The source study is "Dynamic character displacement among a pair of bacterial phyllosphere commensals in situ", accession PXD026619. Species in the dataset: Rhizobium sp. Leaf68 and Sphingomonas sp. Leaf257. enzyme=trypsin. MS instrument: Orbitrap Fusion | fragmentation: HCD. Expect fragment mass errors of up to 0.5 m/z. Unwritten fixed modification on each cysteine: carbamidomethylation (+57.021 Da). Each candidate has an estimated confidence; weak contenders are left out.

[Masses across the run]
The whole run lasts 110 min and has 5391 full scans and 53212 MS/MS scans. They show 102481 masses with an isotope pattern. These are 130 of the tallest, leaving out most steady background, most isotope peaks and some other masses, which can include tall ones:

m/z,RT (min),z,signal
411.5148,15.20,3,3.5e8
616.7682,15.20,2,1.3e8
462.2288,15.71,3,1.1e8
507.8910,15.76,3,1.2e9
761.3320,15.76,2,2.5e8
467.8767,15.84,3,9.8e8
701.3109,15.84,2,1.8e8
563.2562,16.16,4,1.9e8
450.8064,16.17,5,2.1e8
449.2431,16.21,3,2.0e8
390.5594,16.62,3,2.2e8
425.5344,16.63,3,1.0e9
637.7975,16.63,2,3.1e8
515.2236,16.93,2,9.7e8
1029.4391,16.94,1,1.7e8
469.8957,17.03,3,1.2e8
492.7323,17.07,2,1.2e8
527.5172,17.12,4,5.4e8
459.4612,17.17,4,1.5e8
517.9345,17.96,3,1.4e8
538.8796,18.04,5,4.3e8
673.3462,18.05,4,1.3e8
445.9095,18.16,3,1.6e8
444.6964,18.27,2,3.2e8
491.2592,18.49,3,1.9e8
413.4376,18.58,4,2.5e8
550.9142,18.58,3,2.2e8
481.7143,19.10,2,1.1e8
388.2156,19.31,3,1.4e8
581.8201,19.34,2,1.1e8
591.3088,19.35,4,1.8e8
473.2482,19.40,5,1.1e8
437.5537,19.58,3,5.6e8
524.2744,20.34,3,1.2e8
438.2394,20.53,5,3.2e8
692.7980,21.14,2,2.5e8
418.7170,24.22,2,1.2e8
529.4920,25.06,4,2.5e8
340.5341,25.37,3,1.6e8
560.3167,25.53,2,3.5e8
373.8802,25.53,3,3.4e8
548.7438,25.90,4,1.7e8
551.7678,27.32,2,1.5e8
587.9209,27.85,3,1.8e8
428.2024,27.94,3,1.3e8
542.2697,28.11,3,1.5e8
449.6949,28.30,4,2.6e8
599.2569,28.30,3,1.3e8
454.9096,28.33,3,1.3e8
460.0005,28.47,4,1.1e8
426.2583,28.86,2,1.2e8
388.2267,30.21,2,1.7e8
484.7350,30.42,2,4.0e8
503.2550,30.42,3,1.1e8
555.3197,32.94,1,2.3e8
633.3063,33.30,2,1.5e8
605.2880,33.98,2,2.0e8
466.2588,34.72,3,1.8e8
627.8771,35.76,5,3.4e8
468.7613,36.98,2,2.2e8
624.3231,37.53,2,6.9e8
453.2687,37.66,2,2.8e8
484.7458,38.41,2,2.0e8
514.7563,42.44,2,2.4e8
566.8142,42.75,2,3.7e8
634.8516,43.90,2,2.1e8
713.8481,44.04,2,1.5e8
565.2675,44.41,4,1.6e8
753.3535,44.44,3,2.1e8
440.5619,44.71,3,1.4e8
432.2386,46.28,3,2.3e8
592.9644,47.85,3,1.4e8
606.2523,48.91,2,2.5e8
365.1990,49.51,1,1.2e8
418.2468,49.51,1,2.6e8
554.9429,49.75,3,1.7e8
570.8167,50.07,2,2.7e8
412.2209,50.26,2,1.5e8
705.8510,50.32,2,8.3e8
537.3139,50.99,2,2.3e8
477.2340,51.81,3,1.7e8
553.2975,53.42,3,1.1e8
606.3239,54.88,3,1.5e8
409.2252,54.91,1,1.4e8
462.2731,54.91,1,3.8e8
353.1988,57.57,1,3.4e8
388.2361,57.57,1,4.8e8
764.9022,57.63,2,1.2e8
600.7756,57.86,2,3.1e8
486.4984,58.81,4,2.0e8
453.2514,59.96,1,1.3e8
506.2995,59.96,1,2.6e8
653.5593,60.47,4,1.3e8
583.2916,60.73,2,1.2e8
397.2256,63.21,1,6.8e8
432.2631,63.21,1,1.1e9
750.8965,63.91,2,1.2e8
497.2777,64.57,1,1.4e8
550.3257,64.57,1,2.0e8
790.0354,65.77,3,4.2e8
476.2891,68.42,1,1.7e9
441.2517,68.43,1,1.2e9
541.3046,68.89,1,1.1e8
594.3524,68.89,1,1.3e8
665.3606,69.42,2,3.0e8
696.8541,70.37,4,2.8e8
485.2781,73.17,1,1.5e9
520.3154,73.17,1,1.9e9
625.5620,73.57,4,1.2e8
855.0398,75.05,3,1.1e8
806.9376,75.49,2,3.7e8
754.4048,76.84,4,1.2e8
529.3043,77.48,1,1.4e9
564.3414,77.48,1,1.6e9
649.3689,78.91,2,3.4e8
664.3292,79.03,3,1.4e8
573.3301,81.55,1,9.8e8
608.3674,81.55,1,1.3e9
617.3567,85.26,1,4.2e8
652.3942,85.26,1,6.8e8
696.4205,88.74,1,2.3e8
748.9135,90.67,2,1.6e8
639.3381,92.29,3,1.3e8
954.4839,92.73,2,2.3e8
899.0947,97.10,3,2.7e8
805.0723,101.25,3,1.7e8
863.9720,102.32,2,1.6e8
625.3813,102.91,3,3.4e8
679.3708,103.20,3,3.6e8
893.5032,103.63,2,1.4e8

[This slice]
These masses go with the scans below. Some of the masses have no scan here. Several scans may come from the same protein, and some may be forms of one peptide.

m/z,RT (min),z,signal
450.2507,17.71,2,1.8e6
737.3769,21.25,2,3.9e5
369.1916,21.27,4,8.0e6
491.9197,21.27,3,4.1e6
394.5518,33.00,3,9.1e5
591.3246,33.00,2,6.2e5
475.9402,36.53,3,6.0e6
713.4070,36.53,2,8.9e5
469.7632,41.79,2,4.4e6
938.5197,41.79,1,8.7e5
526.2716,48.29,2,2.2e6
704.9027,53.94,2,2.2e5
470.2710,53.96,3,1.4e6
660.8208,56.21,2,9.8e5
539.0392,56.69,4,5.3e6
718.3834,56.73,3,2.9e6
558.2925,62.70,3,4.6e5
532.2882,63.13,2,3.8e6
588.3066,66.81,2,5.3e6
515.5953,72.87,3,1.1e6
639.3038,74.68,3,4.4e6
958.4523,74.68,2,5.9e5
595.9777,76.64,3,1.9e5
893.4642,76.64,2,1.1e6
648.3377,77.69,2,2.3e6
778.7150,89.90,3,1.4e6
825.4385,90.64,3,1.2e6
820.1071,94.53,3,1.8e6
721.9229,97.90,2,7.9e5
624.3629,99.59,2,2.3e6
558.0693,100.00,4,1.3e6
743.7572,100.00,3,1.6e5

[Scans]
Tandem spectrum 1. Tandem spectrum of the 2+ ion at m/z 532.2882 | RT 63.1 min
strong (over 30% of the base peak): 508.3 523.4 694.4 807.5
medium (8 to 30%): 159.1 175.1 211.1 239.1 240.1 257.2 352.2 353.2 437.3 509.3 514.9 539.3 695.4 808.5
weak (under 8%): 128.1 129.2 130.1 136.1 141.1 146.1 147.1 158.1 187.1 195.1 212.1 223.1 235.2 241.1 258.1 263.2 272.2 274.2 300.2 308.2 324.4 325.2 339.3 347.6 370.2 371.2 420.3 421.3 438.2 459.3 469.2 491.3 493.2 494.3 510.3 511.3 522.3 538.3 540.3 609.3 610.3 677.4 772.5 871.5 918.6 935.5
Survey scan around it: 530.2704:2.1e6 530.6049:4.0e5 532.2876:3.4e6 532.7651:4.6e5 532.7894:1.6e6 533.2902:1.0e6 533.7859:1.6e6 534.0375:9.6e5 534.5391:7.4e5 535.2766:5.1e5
Ions assigned: 175.1 [y1]; 274.2 [y2]; 437.3 [y3]; 508.3 [y4]; 694.4 [y5]; 807.5 [y6]; 935.5 [y7]; 257.2 [b2]; 370.2 [b3]; 158.1 [y1-17]; 420.3 [y3-17]; 491.3 [y4-17]; 677.4 [y5-17]; 239.1 [b2-18]; 352.2 [b3-18]; 353.2 [b3-17]; 538.3 [b4-18]; 539.3 [b4-17]; 609.3 [b5-18]; 772.5 [b6-18]; 871.5 [b7-18]; 523.4 [precursor-18^2]; 136.1 [imm(Y)]; 159.1 [imm(W)]; 438.2 [y3 iso1]; 509.3 [y4 iso1]; 540.3 [b4-17 iso1]; 695.4 [y5 iso1]; 808.5 [y6 iso1]
Peptide: QQLWAYVR [99%]

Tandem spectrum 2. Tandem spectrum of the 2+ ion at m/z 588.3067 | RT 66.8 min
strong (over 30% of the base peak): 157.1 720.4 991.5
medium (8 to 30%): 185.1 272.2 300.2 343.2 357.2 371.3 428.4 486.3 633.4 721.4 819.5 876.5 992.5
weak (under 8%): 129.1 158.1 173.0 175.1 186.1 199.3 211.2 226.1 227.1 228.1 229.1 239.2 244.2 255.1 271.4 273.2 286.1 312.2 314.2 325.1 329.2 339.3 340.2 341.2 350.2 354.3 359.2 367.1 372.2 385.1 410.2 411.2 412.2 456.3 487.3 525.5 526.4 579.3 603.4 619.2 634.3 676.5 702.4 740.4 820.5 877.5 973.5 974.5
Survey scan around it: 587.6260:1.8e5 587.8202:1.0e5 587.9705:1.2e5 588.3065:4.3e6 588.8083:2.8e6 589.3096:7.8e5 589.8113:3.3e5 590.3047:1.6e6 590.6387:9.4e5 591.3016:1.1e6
Ions assigned: 175.1 [y1]; 371.3 [y3]; 486.3 [y4]; 633.4 [y5]; 720.4 [y6]; 819.5 [y7]; 410.2 [y7^2]; 876.5 [y8]; 991.5 [y9]; 185.1 [b2]; 300.2 [b3]; 357.2 [b4]; 456.3 [b5]; 255.1 [y2-17]; 354.3 [y3-17]; 702.4 [y6-18]; 339.3 [b4-18]; 157.1 [a2]; 428.4 [a5]; 272.2 [y2 or a3]; 372.2 [y3 iso1]; 487.3 [y4 iso1]; 634.3 [y5 iso1]; 721.4 [y6 iso1]; 820.5 [y7 iso1]; 877.5 [y8 iso1]; 992.5 [y9 iso1]
Peptide: ALDGVSFDVPR [99%]

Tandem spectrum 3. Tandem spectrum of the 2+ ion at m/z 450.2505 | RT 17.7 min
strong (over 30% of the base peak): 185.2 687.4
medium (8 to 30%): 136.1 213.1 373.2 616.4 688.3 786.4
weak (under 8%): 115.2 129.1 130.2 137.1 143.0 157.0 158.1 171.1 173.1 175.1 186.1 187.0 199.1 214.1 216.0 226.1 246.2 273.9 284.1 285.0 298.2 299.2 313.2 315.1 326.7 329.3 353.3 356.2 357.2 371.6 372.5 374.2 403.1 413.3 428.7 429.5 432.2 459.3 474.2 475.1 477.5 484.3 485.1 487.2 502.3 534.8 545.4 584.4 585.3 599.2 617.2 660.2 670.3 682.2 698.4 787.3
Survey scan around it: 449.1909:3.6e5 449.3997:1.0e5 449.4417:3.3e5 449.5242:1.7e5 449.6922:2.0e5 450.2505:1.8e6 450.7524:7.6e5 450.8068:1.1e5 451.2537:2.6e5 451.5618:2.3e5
Ions assigned: 175.1 [y1]; 373.2 [y3]; 502.3 [y4]; 616.4 [y5]; 687.4 [y6]; 786.4 [y7]; 213.1 [b2]; 284.1 [b3]; 356.2 [y3-17]; 484.3 [y4-18]; 599.2 [y5-17]; 670.3 [y6-17]; 185.2 [a2]; 357.2 [y3-17 iso1]; 374.2 [y3 iso1]; 617.2 [y5 iso1]; 688.3 [y6 iso1]; 787.3 [y7 iso1]
Peptide: LVANEPTR [98%]

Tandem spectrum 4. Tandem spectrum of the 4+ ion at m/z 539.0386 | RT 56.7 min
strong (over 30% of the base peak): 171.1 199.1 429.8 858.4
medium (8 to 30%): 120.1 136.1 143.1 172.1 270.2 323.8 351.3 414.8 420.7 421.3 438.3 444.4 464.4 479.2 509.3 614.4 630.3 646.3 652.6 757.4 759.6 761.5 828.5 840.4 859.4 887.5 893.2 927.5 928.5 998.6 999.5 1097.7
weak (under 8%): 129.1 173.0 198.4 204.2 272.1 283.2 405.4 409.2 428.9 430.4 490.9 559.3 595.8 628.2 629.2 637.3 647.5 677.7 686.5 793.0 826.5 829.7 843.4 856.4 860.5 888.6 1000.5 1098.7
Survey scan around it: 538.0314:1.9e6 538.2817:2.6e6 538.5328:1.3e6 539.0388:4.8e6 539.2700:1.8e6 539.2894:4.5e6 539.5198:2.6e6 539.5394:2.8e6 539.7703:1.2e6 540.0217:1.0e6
Ions assigned: 204.2 [y2]; 438.3 [y4]; 509.3 [y5]; 646.3 [y6]; 323.8 [y6^2]; 761.5 [y7]; 858.4 [y8]; 429.8 [y8^2]; 479.2 [y9^2]; 793.0 [y15^2]; 652.6 [y19^3]; 199.1 [b2]; 270.2 [b3]; 129.1 [y1-18]; 171.1 [a2]; 927.5 [a9]; 351.3 [y3 or b4-18]; 840.4 [b8 or y8-18]; 893.2 [y17^2 or b18-18^2]; 120.1 [imm(F)]; 647.5 [y6 iso1]; 859.4 [y8 iso1]
Peptide: VVAVTVDRDVAAVPDHASFGK [99%]

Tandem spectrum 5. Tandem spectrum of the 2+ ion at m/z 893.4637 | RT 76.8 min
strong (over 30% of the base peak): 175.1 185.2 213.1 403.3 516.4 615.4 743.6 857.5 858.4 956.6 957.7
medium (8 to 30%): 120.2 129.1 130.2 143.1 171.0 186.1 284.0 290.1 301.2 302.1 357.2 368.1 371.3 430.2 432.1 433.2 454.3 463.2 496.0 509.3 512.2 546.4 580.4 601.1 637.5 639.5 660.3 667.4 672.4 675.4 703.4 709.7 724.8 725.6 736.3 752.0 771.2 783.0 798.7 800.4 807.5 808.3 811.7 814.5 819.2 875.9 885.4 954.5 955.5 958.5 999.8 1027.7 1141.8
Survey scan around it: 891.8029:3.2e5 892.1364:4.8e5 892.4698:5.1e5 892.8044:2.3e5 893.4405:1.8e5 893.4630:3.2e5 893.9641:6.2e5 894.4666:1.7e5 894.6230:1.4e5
Ions assigned: 175.1 [y1]; 290.1 [y2]; 403.3 [y3]; 516.4 [y4]; 615.4 [y5]; 743.6 [y6]; 857.5 [y7]; 956.6 [y8]; 1027.7 [y9]; 1141.8 [y10]; 752.0 [y13^2]; 213.1 [b2]; 185.2 [a2]; 858.4 [y7 iso1]; 957.7 [y8 iso1]
Peptide: LVADDMNAVNQVIIDR [99%]

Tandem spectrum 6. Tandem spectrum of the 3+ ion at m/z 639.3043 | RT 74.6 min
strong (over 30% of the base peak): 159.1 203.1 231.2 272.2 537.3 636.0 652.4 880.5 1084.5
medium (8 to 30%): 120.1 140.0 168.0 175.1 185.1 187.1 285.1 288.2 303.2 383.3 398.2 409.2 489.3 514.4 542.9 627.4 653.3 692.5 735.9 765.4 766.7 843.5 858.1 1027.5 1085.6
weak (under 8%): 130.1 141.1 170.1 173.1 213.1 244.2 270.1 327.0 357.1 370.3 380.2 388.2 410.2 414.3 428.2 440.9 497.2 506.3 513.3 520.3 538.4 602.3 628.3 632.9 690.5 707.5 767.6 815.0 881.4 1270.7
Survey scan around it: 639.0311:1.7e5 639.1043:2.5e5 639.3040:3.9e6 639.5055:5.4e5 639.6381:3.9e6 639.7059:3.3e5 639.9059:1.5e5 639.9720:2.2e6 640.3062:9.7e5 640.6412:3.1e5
Ions assigned: 175.1 [y1]; 272.2 [y2]; 409.2 [y3]; 537.3 [y4]; 652.4 [y5]; 765.4 [y6]; 383.3 [y6^2]; 880.5 [y7]; 440.9 [y7^2]; 1027.5 [y8]; 514.4 [y8^2]; 1084.5 [y9]; 542.9 [y9^2]; 1270.7 [y10]; 636.0 [y10^2]; 692.5 [y11^2]; 735.9 [y12^2]; 815.0 [y14^2]; 843.5 [y15^2]; 231.2 [b2]; 288.2 [b3]; 632.9 [b12^2]; 690.5 [b13^2]; 520.3 [y4-17]; 213.1 [b2-18]; 270.1 [b3-18]; 357.1 [b4-18]; 428.2 [b5-18]; 203.1 [a2]; 120.1 [imm(F)]; 159.1 [imm(W)]; 410.2 [y3 iso1]; 538.4 [y4 iso1]; 653.3 [y5 iso1]; 881.4 [y7 iso1]; 1085.6 [y9 iso1]
Peptide: TEGSASIWGFDIDQHPR [99%]

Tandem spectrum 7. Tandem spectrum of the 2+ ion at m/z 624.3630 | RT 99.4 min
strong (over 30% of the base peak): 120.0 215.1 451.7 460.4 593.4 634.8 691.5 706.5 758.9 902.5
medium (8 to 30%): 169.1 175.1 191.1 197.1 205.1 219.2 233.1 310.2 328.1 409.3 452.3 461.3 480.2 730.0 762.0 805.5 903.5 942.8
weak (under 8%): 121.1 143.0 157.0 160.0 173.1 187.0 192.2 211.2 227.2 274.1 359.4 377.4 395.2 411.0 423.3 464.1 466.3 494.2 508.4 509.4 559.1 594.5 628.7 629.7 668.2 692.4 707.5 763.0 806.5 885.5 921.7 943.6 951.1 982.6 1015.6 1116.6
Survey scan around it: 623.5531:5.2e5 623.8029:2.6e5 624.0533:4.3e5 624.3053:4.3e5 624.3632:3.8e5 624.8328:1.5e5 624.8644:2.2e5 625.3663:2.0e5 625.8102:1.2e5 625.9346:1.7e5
Ions assigned: 175.1 [y1]; 409.3 [y3]; 480.2 [y4]; 593.4 [y5]; 706.5 [y6]; 805.5 [y7]; 902.5 [y8]; 451.7 [y8^2]; 1015.6 [y9]; 508.4 [y9^2]; 1116.6 [y10]; 233.1 [b2]; 885.5 [y8-17]; 215.1 [b2-18]; 328.1 [b3-18]; 205.1 [a2]; 594.5 [y5 iso1]; 707.5 [y6 iso1]; 806.5 [y7 iso1]; 903.5 [y8 iso1]
Peptide: MTLPVILAYAR [99%]

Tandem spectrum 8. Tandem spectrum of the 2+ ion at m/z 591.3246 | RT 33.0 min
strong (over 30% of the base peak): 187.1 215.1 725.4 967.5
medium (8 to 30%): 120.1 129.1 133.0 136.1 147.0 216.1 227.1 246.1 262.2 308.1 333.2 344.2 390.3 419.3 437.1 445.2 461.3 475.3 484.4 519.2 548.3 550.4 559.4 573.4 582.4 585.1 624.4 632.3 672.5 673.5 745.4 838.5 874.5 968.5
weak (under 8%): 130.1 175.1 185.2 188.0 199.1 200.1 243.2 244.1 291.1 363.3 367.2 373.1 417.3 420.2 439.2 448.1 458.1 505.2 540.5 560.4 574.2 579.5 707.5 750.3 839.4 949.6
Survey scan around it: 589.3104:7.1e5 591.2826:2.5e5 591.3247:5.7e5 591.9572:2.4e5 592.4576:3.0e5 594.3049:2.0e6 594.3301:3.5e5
Ions assigned: 147.0 [y1]; 262.2 [y2]; 390.3 [y3]; 461.3 [y4]; 624.4 [y5]; 725.4 [y6]; 363.3 [y6^2]; 838.5 [y7]; 967.5 [y8]; 484.4 [y8^2]; 215.1 [b2]; 344.2 [b3]; 129.1 [y1-18]; 244.1 [y2-18]; 707.5 [y6-18]; 949.6 [y8-18]; 439.2 [b4-18]; 187.1 [a2]; 582.4 [precursor-18^2]; 136.1 [imm(Y)]; 839.4 [y7 iso1]; 968.5 [y8 iso1]
Peptide: TLEITYAKDK [99%]

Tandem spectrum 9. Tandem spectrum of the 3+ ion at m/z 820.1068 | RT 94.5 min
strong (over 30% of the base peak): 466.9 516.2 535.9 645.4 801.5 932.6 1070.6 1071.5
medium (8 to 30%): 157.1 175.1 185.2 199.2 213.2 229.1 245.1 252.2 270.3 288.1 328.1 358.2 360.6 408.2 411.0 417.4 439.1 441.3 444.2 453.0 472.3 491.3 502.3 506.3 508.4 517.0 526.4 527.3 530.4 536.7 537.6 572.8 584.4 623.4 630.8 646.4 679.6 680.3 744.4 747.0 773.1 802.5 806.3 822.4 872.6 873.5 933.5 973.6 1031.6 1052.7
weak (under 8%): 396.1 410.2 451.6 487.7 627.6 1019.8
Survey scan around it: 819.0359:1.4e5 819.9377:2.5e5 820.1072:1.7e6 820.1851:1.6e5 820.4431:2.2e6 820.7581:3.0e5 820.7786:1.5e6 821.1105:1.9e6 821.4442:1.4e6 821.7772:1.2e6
Ions assigned: 175.1 [y1]; 288.1 [y2]; 417.4 [y3]; 530.4 [y4]; 645.4 [y5]; 744.4 [y6]; 801.5 [y7]; 872.6 [y8]; 973.6 [y9]; 487.7 [y9^2]; 1070.6 [y10]; 535.9 [y10^2]; 526.4 [b5]; 623.4 [b6]; 410.2 [b8^2]; 932.6 [b9]; 466.9 [b9^2]; 1031.6 [b10]; 516.2 [b10^2]; 572.8 [b11^2]; 627.6 [y5-18]; 1052.7 [y10-18]; 185.2 [b2-18]; 646.4 [y5 iso1]; 802.5 [y7 iso1]; 933.5 [b9 iso1]; 1071.5 [y10 iso1]
Peptide: AMVHSPPVLVLDEPTAGVDIELR [99%]

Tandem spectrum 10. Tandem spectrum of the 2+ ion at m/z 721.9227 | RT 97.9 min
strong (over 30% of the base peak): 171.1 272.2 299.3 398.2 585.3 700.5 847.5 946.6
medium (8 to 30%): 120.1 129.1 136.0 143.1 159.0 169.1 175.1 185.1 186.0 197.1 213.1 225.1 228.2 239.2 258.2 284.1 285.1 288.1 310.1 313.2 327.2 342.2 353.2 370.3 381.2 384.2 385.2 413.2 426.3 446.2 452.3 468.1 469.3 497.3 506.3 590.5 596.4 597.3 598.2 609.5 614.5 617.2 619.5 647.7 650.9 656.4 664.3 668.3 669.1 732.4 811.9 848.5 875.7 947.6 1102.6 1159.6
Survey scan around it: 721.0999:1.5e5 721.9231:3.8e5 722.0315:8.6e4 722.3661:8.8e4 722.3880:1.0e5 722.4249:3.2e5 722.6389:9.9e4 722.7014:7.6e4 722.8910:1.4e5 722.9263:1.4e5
Ions assigned: 175.1 [y1]; 272.2 [y2]; 385.2 [y3]; 585.3 [y5]; 700.5 [y6]; 847.5 [y7]; 946.6 [y8]; 1102.6 [y10]; 1159.6 [y11]; 171.1 [b2]; 284.1 [b3]; 398.2 [b5]; 497.3 [b6]; 596.4 [b7]; 143.1 [a2]; 313.2 [a4]; 370.3 [a5]; 469.3 [a6]; 120.1 [imm(F)]; 848.5 [y7 iso1]; 947.6 [y8 iso1]
Peptide: AVLGGVVFDTVIPR [99%]

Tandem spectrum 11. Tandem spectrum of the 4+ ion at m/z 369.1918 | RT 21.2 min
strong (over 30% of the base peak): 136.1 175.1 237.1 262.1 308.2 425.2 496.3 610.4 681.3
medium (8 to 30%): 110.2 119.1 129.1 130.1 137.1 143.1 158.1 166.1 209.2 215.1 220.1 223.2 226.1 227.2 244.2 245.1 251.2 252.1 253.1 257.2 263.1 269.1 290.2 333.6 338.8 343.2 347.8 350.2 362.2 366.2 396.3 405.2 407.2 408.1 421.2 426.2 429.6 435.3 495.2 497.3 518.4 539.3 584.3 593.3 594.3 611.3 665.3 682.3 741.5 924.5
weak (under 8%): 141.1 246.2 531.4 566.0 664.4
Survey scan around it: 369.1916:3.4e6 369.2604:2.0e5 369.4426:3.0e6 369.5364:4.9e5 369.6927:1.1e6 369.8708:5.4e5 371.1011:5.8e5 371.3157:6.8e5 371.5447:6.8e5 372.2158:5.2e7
Ions assigned: 175.1 [y1]; 262.1 [y2]; 425.2 [y3]; 496.3 [y4]; 610.4 [y5]; 681.3 [y6]; 924.5 [y8]; 584.3 [y10^2]; 308.2 [b3]; 421.2 [b4]; 665.3 [b6]; 158.1 [y1-17]; 244.2 [y2-18]; 245.1 [y2-17]; 407.2 [y3-18]; 593.3 [y5-17]; 664.4 [y6-17]; 143.1 [a2]; 405.2 [y7^2 or b11^3]; 110.2 [imm(H)]; 136.1 [imm(Y)]; 426.2 [y3 iso1]; 497.3 [y4 iso1]; 611.3 [y5 iso1]; 682.3 [y6 iso1]
Peptide: AVHLEDKANAYSR [99%]

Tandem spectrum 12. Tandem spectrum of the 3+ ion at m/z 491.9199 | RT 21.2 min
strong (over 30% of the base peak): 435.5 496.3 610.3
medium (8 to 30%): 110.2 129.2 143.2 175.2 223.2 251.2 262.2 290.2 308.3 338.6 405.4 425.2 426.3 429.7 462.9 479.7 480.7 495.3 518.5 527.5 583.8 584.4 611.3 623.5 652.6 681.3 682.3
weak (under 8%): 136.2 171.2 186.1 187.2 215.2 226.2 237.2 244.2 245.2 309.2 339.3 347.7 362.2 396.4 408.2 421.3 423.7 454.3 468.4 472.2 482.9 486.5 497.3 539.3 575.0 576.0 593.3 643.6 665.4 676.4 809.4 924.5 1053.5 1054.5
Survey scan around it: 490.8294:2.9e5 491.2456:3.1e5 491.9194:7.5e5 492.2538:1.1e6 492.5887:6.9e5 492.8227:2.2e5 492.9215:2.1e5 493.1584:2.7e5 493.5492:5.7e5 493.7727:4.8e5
The same neutral mass as scan 11, at another charge and at about the same time. Shared peaks include scan 11's y1, y2, y3, y4, y5, y6, y8 and y10^2.
Ions assigned: 175.2 [y1]; 262.2 [y2]; 425.2 [y3]; 496.3 [y4]; 610.3 [y5]; 681.3 [y6]; 809.4 [y7]; 405.4 [y7^2]; 924.5 [y8]; 462.9 [y8^2]; 1053.5 [y9]; 527.5 [y9^2]; 583.8 [y10^2]; 652.6 [y11^2]; 435.5 [y11^3]; 171.2 [b2]; 308.3 [b3]; 421.3 [b4]; 665.4 [b6]; 244.2 [y2-18]; 408.2 [y3-17]; 593.3 [y5-17]; 518.5 [y9-18^2]; 290.2 [b3-18]; 423.7 [b8-18^2]; 143.2 [a2]; 110.2 [imm(H)]; 136.2 [imm(Y)]; 497.3 [y4 iso1]; 611.3 [y5 iso1]; 682.3 [y6 iso1]; 1054.5 [y9 iso1]
Peptide: AVHLEDKANAYSR [99%]

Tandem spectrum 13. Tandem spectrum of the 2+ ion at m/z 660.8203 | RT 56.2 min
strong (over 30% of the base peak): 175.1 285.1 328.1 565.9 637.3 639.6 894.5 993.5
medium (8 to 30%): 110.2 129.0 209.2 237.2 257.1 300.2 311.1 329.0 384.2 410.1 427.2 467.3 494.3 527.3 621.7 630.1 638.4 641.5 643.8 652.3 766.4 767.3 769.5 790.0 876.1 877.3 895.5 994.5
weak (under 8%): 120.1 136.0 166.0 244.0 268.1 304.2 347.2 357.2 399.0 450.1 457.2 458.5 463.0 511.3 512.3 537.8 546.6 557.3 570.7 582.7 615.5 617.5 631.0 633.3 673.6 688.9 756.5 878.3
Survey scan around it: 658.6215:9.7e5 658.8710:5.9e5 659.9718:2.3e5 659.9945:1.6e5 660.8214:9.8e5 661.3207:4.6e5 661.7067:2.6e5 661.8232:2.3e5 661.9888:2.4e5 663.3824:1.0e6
Ions assigned: -
Peptide: no confident match

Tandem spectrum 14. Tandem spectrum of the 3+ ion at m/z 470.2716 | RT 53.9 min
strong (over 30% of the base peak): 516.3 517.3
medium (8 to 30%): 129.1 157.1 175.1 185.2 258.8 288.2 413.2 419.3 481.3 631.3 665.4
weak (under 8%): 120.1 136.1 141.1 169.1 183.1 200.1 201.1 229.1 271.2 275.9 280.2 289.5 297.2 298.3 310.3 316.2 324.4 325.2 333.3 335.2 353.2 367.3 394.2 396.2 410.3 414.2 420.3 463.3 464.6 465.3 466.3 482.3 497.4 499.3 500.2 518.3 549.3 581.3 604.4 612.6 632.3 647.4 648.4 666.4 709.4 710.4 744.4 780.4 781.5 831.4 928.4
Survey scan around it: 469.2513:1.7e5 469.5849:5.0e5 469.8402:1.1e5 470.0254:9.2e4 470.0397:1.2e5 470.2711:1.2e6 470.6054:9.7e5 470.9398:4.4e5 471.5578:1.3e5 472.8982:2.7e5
Ions assigned: 175.1 [y1]; 288.2 [y2]; 419.3 [y3]; 516.3 [y4]; 258.8 [y4^2]; 631.3 [y5]; 744.4 [y6]; 831.4 [y7]; 928.4 [y8]; 185.2 [b2]; 410.3 [b4]; 481.3 [b5]; 665.4 [b7]; 333.3 [b7^2]; 271.2 [y2-17]; 499.3 [y4-17]; 647.4 [b7-18]; 420.3 [y3 iso1]; 482.3 [b5 iso1]; 517.3 [y4 iso1]; 632.3 [y5 iso1]; 666.4 [b7 iso1]
Peptide: LAKPAPSLDPMIR [99%]

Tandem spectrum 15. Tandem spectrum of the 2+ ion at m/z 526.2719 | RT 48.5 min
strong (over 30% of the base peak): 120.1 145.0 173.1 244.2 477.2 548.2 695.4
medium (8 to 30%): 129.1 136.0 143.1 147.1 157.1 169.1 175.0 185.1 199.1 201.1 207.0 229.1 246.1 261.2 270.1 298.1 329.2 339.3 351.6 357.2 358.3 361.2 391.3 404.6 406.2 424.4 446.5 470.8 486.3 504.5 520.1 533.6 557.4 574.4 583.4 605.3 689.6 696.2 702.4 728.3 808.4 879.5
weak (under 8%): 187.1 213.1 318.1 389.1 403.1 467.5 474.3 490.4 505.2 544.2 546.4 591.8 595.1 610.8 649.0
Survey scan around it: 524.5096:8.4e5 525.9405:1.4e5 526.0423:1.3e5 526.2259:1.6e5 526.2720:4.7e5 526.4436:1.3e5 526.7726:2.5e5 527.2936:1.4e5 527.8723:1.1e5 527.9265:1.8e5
Ions assigned: 175.0 [y1]; 406.2 [y3]; 477.2 [y4]; 548.2 [y5]; 695.4 [y6]; 808.4 [y7]; 879.5 [y8]; 173.1 [b2]; 244.2 [b3]; 357.2 [b4]; 157.1 [y1-18]; 318.1 [y2-17]; 389.1 [y3-17]; 339.3 [b4-18]; 486.3 [b5-18]; 557.4 [b6-18]; 145.0 [a2]; 329.2 [a4]; 120.1 [imm(F)]; 696.2 [y6 iso1]
Peptide: TAALFAAACR [99%]

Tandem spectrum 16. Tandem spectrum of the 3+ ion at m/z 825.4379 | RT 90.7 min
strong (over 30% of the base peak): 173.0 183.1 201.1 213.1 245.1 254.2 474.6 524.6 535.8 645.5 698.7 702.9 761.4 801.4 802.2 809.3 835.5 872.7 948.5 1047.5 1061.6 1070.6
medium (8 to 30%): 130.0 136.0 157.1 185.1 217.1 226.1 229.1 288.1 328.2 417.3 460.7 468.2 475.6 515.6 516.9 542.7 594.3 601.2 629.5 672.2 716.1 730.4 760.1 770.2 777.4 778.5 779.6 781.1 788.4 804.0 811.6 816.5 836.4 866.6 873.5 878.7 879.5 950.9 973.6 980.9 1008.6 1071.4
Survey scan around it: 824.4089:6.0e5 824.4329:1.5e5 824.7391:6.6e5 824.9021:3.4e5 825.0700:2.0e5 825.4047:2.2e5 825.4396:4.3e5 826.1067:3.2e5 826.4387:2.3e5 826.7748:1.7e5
Relative to scan 9, the neutral mass is about 15.99 Da heavier. Recurring here: scan 9's y2, y3, y5, y7, y8, y9, y10 and y10^2. Moved by the same mass, divided by the ion's charge: that scan's b9 to 948.5, b10 to 1047.5, b10^2 to 524.6.
Ions assigned: 288.1 [y2]; 417.3 [y3]; 645.5 [y5]; 801.4 [y7]; 872.7 [y8]; 973.6 [y9]; 1070.6 [y10]; 535.8 [y10^2]; 835.5 [b8]; 948.5 [b9]; 1047.5 [b10]; 524.6 [b10^2]; 702.9 [b13^2]; 157.1 [y1-18]; 811.6 [y15-18^2]; 201.1 [b2-18]; 629.5 [b12-18^2]; 836.4 [b8 iso1]; 1071.4 [y10 iso1]
Peptide: AM[+15.9949]VHSPPVLVLDEPTAGVDIELR [99%]

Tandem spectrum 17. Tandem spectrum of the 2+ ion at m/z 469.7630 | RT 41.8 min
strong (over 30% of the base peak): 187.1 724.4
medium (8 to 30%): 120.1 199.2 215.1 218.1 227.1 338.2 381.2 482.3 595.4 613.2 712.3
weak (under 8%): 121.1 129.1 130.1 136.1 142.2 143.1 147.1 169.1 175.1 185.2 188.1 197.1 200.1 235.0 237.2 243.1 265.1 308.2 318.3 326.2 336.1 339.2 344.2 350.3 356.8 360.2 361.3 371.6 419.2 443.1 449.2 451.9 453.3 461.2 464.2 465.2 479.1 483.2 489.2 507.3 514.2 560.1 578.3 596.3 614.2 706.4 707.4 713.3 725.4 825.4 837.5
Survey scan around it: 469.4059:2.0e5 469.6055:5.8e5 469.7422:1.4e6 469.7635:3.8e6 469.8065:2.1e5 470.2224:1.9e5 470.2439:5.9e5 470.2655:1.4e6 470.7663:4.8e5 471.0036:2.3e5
Compared with scan 8, this peptide measures about 243.12 Da lighter. Recurring here: scan 8's b2, b3 and y1. Shifted by that mass: that scan's y4 to 218.1 (y2 here), y5 to 381.2 (y3 here), y6 to 482.3 (y4 here), y7 to 595.4 (y5 here), y8 to 724.4 (y6 here).
Ions assigned: 147.1 [y1]; 218.1 [y2]; 381.2 [y3]; 482.3 [y4]; 595.4 [y5]; 724.4 [y6]; 837.5 [y7]; 215.1 [b2]; 344.2 [b3]; 129.1 [y1-18]; 465.2 [y4-17]; 578.3 [y5-17]; 706.4 [y6-18]; 197.1 [b2-18]; 326.2 [b3-18]; 187.1 [a2]; 136.1 [imm(Y)]; 483.2 [y4 iso1]; 596.3 [y5 iso1]; 725.4 [y6 iso1]
Peptide: TLEITYAK [99%]

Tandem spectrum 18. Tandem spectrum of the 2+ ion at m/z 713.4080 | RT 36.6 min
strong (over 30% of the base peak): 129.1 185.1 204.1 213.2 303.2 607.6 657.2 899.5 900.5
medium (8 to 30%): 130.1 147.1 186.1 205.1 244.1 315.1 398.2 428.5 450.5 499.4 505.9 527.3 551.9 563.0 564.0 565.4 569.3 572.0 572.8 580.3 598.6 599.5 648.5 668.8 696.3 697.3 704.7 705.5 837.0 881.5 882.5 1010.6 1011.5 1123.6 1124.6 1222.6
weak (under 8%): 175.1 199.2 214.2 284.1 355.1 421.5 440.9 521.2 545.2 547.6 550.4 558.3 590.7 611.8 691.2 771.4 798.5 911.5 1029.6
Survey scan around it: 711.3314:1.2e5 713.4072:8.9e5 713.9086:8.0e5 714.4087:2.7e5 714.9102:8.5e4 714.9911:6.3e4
Relative to scan 3, this peptide measures about 526.32 Da heavier. The peaks in common include scan 3's b2 and b3. Moved by the same mass: scan 3's y3 to 899.5 (y8 here).
Ions assigned: 147.1 [y1]; 204.1 [y2]; 303.2 [y3]; 545.2 [y5]; 899.5 [y8]; 450.5 [y8^2]; 572.0 [y10^2]; 607.6 [y11^2]; 657.2 [y12^2]; 213.2 [b2]; 284.1 [b3]; 398.2 [b4]; 527.3 [b5]; 881.5 [b8]; 1123.6 [b10]; 1222.6 [b11]; 611.8 [b11^2]; 129.1 [y1-18]; 882.5 [y8-17]; 1124.6 [y10-18]; 185.1 [a2]; 499.4 [a5]; 505.9 [b9^2 or y9-18^2]; 1010.6 [b9 or y9-18]; 704.7 [precursor-18^2]; 900.5 [y8 iso1]
Peptide: LVANEPTRELVGK [99%]

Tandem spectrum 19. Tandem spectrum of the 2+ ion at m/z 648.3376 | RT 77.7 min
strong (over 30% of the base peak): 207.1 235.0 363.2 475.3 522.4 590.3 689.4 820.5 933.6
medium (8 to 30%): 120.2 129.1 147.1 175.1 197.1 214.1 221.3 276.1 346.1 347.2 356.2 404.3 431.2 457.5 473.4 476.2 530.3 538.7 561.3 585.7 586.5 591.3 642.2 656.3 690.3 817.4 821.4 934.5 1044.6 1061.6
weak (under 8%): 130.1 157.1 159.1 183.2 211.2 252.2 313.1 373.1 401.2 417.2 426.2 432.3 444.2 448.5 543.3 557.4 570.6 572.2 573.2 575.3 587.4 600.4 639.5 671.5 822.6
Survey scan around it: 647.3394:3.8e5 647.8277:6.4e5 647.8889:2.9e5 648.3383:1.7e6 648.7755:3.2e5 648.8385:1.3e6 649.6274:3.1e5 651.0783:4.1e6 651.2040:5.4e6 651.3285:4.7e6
Ions assigned: 147.1 [y1]; 347.2 [y3]; 404.3 [y4]; 475.3 [y5]; 590.3 [y6]; 689.4 [y7]; 820.5 [y8]; 933.6 [y9]; 1061.6 [y10]; 235.0 [b2]; 363.2 [b3]; 476.2 [b4]; 821.4 [b7]; 129.1 [y1-18]; 671.5 [y7-18]; 1044.6 [y10-17]; 522.4 [y10-18^2]; 346.1 [b3-17]; 207.1 [a2]; 639.5 [precursor-18^2]; 120.2 [imm(F)]; 591.3 [y6 iso1]; 690.3 [y7 iso1]; 822.6 [b7 iso1]; 934.5 [y9 iso1]
Peptide: SFQLMVDAGSLK [99%]

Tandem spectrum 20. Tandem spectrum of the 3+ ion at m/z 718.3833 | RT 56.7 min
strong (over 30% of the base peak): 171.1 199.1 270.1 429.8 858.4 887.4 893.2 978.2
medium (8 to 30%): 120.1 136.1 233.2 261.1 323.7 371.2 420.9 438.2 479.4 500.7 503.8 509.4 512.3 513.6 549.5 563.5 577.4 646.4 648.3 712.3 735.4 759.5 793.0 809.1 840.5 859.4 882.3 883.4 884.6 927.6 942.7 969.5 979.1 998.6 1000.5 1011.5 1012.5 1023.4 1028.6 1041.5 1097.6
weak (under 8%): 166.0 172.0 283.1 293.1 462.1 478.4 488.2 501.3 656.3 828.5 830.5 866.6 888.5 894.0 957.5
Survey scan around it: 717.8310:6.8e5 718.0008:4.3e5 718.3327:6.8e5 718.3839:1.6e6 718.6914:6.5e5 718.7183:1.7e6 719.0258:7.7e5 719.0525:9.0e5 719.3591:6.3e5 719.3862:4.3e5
Same neutral mass as scan 4, at another charge and at about the same time. The peaks in common include scan 4's y4, y5, y6, y6^2, y8, y8^2, y9^2 and y15^2.
Ions assigned: 438.2 [y4]; 509.4 [y5]; 646.4 [y6]; 323.7 [y6^2]; 858.4 [y8]; 429.8 [y8^2]; 957.5 [y9]; 479.4 [y9^2]; 1028.6 [y10]; 735.4 [y14^2]; 793.0 [y15^2]; 893.2 [y17^2]; 942.7 [y18^2]; 978.2 [y19^2]; 199.1 [b2]; 270.1 [b3]; 840.5 [b8]; 420.9 [b8^2]; 478.4 [b9^2]; 563.5 [b11^2]; 171.1 [a2]; 656.3 [a7]; 927.6 [a9]; 648.3 [b13^2 or y13-18^2]; 120.1 [imm(F)]; 859.4 [y8 iso1]
Peptide: VVAVTVDRDVAAVPDHASFGK [99%]

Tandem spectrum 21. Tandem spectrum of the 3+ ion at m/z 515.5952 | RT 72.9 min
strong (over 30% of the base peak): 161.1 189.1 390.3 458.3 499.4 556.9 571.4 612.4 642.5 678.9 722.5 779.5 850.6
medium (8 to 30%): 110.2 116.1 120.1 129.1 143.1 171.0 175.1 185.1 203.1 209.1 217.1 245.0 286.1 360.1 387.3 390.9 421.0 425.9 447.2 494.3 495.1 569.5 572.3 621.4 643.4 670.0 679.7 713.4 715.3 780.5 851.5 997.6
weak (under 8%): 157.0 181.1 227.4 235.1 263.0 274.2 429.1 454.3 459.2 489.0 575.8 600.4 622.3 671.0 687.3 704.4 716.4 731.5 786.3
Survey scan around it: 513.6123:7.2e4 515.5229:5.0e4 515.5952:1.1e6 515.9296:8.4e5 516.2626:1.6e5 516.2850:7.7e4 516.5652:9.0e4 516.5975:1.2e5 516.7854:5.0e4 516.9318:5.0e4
Ions assigned: 175.1 [y1]; 274.2 [y2]; 387.3 [y3]; 458.3 [y4]; 571.4 [y5]; 642.5 [y6]; 779.5 [y7]; 390.3 [y7^2]; 850.6 [y8]; 425.9 [y8^2]; 997.6 [y9]; 499.4 [y9^2]; 556.9 [y10^2]; 621.4 [y11^2]; 678.9 [y12^2]; 722.5 [y13^2]; 189.1 [b2]; 217.1 [b4^2]; 670.0 [y12-18^2]; 713.4 [y13-18^2]; 171.0 [b2-18]; 286.1 [b3-18]; 161.1 [a2]; 110.2 [imm(H)]; 120.1 [imm(F)]; 459.2 [y4 iso1]; 572.3 [y5 iso1]; 643.4 [y6 iso1]; 780.5 [y7 iso1]; 851.5 [y8 iso1]
Peptide: TSDEDFAHAIALVR [99%]

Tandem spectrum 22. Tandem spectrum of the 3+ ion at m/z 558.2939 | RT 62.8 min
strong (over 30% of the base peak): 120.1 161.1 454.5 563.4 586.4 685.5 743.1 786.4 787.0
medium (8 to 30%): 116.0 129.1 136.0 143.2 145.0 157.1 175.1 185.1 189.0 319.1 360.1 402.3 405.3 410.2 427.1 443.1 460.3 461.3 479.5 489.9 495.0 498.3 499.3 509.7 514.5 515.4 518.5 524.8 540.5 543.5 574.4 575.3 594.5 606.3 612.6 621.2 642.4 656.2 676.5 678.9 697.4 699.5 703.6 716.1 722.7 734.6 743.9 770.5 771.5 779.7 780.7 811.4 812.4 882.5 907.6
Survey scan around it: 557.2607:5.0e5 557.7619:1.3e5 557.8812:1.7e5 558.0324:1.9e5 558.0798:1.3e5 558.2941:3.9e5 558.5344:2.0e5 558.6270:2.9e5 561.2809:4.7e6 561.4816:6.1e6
Against scan 21, the neutral mass is about 128.10 Da heavier. The peaks in common include scan 21's b2. Shifted by that mass: scan 21's y2 to 402.3 (y3 here), y4 to 586.4 (y5 here), y5 to 699.5 (y6 here), y6 to 770.5 (y7 here), y7 to 907.6 (y8 here).
Ions assigned: 402.3 [y3]; 586.4 [y5]; 699.5 [y6]; 770.5 [y7]; 907.6 [y8]; 454.5 [y8^2]; 563.4 [y10^2]; 621.2 [y11^2]; 685.5 [y12^2]; 743.1 [y13^2]; 786.4 [y14^2]; 189.0 [b2]; 129.1 [y1-18]; 498.3 [y4-17]; 161.1 [a2]; 120.1 [imm(F)]; 771.5 [y7 iso1]
Peptide: TSDEDFAHAIALVRK [99%]

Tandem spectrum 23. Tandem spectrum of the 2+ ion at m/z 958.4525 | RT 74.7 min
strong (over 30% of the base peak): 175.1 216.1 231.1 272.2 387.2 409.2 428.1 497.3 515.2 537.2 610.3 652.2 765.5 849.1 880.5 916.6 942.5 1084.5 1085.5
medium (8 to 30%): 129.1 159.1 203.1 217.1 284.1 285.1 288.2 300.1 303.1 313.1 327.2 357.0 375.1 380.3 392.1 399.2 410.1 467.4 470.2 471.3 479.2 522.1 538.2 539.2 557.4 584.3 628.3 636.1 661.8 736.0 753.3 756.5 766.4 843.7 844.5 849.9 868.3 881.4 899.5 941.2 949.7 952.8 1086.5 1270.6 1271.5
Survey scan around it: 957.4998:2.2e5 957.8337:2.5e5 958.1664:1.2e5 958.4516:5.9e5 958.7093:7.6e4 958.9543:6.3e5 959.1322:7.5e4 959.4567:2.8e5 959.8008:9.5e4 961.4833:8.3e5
The same neutral mass as scan 6, at another charge and at about the same time. Shared peaks include that scan's y4, y5, y6, y7, y9, y10, y10^2 and y12^2.
Ions assigned: 175.1 [y1]; 272.2 [y2]; 409.2 [y3]; 537.2 [y4]; 652.2 [y5]; 765.5 [y6]; 880.5 [y7]; 1084.5 [y9]; 1270.6 [y10]; 636.1 [y10^2]; 736.0 [y12^2]; 231.1 [b2]; 288.2 [b3]; 375.1 [b4]; 428.1 [b5-18]; 515.2 [b6-18]; 628.3 [b7-18]; 203.1 [a2]; 949.7 [precursor-18^2]; 159.1 [imm(W)]; 538.2 [y4 iso1]; 766.4 [y6 iso1]; 881.4 [y7 iso1]; 1085.5 [y9 iso1]
Peptide: TEGSASIWGFDIDQHPR [99%]

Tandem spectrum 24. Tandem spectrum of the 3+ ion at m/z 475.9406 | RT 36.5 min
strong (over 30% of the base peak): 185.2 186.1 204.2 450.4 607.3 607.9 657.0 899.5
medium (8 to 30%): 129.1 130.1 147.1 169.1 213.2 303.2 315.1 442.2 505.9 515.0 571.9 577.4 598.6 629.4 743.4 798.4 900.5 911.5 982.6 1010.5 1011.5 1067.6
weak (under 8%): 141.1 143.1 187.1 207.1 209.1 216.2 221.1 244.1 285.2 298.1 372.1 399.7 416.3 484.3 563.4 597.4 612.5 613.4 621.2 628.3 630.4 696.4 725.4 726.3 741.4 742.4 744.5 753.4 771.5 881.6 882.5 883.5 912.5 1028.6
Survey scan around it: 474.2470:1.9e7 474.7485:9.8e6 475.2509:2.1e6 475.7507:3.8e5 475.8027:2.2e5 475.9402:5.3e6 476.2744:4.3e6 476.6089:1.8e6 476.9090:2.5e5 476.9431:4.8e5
Same neutral mass as scan 18, in a different charge state and at about the same time. Shared peaks include that scan's y1, y2, y3, y8, y8^2, y10^2, y11^2 and y12^2.
Ions assigned: 147.1 [y1]; 204.2 [y2]; 303.2 [y3]; 416.3 [y4]; 899.5 [y8]; 450.4 [y8^2]; 1028.6 [y9]; 515.0 [y9^2]; 571.9 [y10^2]; 607.3 [y11^2]; 657.0 [y12^2]; 213.2 [b2]; 725.4 [b7]; 1010.5 [b9]; 129.1 [y1-18]; 285.2 [y3-18]; 882.5 [y8-17]; 185.2 [a2]; 505.9 [b9^2 or y9-18^2]; 900.5 [y8 iso1]; 1011.5 [b9 iso1]
Peptide: LVANEPTRELVGK [98%]

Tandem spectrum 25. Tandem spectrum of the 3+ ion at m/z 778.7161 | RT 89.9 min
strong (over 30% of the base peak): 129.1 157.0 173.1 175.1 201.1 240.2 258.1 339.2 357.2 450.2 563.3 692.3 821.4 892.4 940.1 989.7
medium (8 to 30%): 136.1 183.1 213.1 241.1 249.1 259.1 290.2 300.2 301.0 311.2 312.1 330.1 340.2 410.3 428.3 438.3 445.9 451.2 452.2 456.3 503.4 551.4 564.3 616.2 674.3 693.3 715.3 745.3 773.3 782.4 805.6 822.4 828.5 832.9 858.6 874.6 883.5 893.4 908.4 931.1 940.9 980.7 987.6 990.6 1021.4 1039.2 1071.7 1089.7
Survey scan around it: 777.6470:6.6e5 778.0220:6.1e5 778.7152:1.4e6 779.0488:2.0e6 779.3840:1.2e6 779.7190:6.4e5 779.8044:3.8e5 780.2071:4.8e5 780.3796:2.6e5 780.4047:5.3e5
Ions assigned: 175.1 [y1]; 290.2 [y2]; 450.2 [y3]; 563.3 [y4]; 692.3 [y5]; 821.4 [y6]; 892.4 [y7]; 1021.4 [y8]; 782.4 [y12^2]; 832.9 [y13^2]; 883.5 [y14^2]; 940.1 [y15^2]; 989.7 [y16^2]; 1039.2 [y17^2]; 1089.7 [y18^2]; 258.1 [b3]; 357.2 [b4]; 456.3 [b5]; 908.4 [b9]; 674.3 [y5-18]; 931.1 [y15-18^2]; 240.2 [b3-18]; 339.2 [b4-18]; 438.3 [b5-18]; 551.4 [b6-18]; 129.1 [a2]; 428.3 [a5]; 157.0 [b2 or y1-18]; 1071.7 [b10 or b19-18^2]; 136.1 [imm(Y)]; 451.2 [y3 iso1]; 564.3 [y4 iso1]; 693.3 [y5 iso1]; 822.4 [y6 iso1]; 893.4 [y7 iso1]
Peptide: GVTVVLTTHYLEEAEELCDR [99%]

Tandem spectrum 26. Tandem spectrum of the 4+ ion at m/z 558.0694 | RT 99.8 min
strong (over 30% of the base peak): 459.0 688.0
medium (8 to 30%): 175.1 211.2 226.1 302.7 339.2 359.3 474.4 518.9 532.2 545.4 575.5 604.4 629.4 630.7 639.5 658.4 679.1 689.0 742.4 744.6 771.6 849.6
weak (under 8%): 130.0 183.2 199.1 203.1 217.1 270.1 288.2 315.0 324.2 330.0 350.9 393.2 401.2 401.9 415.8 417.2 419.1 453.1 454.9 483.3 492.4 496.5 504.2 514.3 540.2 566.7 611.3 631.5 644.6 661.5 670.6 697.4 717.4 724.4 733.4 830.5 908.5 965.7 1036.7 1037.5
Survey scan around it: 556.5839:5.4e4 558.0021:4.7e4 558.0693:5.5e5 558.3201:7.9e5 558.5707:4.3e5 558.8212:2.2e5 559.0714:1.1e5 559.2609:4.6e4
Ions assigned: 417.2 [y4]; 474.4 [y5]; 545.4 [y6]; 658.4 [y7]; 771.6 [y8]; 908.5 [y9]; 454.9 [y9^2]; 965.7 [y10]; 1036.7 [y11]; 518.9 [y11^2]; 575.5 [y12^2]; 639.5 [y13^2]; 688.0 [y14^2]; 459.0 [y14^3]; 744.6 [y15^2]; 849.6 [y17^2]; 203.1 [b2]; 419.1 [b4]; 532.2 [b5]; 629.4 [b6]; 742.4 [b7]; 661.5 [b13^2]; 401.2 [b4-18]; 514.3 [b5-18]; 611.3 [b6-18]; 724.4 [b7-18]; 175.1 [y1 or a2]; 1037.5 [y11 iso1]
Peptide: MASEIPLIPQLAGHLIAGGGKR [99%]

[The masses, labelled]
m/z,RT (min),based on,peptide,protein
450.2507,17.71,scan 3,LVANEPTR,ABC transporter ATP-binding protein (A0A7Y7QV15)
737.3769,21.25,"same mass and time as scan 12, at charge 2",AVHLEDKANAYSR,ABC transporter ATP-binding protein (A0A7Y7QV15)
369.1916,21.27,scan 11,AVHLEDKANAYSR,ABC transporter ATP-binding protein (A0A7Y7QV15)
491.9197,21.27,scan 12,AVHLEDKANAYSR,ABC transporter ATP-binding protein (A0A7Y7QV15)
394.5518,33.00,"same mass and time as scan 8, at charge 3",TLEITYAKDK,ABC transporter ATP-binding protein (A0A7Y7QV15)
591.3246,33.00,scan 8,TLEITYAKDK,ABC transporter ATP-binding protein (A0A7Y7QV15)
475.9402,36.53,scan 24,LVANEPTRELVGK,ABC transporter ATP-binding protein (A0A7Y7QV15)
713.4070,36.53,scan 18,LVANEPTRELVGK,ABC transporter ATP-binding protein (A0A7Y7QV15)
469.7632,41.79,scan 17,TLEITYAK,ABC transporter ATP-binding protein (A0A7Y7QV15)
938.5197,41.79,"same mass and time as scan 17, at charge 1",TLEITYAK,ABC transporter ATP-binding protein (A0A7Y7QV15)
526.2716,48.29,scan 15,TAALFAAACR,Octaprenyl diphosphate synthase (A0A7Y7USH5)
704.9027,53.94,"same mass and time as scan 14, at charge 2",LAKPAPSLDPMIR,Octaprenyl diphosphate synthase (A0A7Y7USH5)
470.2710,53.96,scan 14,LAKPAPSLDPMIR,Octaprenyl diphosphate synthase (A0A7Y7USH5)
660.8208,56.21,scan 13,unknown,-
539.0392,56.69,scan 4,VVAVTVDRDVAAVPDHASFGK,a variant or close relative of ABC transporter ATP-binding protein (A0A7Y7QV15)
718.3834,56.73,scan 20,VVAVTVDRDVAAVPDHASFGK,a variant or close relative of ABC transporter ATP-binding protein (A0A7Y7QV15)
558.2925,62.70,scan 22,TSDEDFAHAIALVRK,Octaprenyl diphosphate synthase (A0A7Y7USH5)
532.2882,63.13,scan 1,QQLWAYVR,ABC transporter ATP-binding protein (A0A7Y7QV15)
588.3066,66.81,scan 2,ALDGVSFDVPR,ABC transporter ATP-binding protein (A0A7Y7QV15)
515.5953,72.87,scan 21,TSDEDFAHAIALVR,Octaprenyl diphosphate synthase (A0A7Y7USH5)
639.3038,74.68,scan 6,TEGSASIWGFDIDQHPR,ABC transporter ATP-binding protein (A0A7Y7QV15)
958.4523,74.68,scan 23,TEGSASIWGFDIDQHPR,ABC transporter ATP-binding protein (A0A7Y7QV15)
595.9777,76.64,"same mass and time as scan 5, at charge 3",LVADDMNAVNQVIIDR,Octaprenyl diphosphate synthase (A0A7Y7USH5)
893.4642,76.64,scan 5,LVADDMNAVNQVIIDR,Octaprenyl diphosphate synthase (A0A7Y7USH5)
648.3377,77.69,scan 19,SFQLMVDAGSLK,Octaprenyl diphosphate synthase (A0A7Y7USH5)
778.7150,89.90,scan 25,GVTVVLTTHYLEEAEELCDR,ABC transporter ATP-binding protein (A0A7Y7QV15)
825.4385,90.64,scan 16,AM[+15.9949]VHSPPVLVLDEPTAGVDIELR,ABC transporter ATP-binding protein (A0A7Y7QV15)
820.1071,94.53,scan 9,AMVHSPPVLVLDEPTAGVDIELR,ABC transporter ATP-binding protein (A0A7Y7QV15)
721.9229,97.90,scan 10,AVLGGVVFDTVIPR,Chromosome partitioning protein ParA (A0A147IUF6)
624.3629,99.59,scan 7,MTLPVILAYAR,Octaprenyl diphosphate synthase (A0A7Y7USH5)
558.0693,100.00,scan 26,MASEIPLIPQLAGHLIAGGGKR,Octaprenyl diphosphate synthase (A0A7Y7USH5)
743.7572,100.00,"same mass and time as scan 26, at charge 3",MASEIPLIPQLAGHLIAGGGKR,Octaprenyl diphosphate synthase (A0A7Y7USH5)

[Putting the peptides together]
- Scans 1, 2, 3, 4, 6, 8, 9, 11, 12, 16, 17, 18, 20, 23, 24 and 25: 11 peptides of ABC transporter ATP-binding protein (HKX05_11915, A0A7Y7QV15, Sphingomonas sanguinis) or of its close relatives.
- Scans 5, 7, 14, 15, 19, 21, 22 and 26: 8 peptides of Octaprenyl diphosphate synthase (HKX05_15285, A0A7Y7USH5, Sphingomonas sanguinis). These scans cover residues 8-58, 131-142, 183-192, 248-258 and 276-290 of its 336 residues.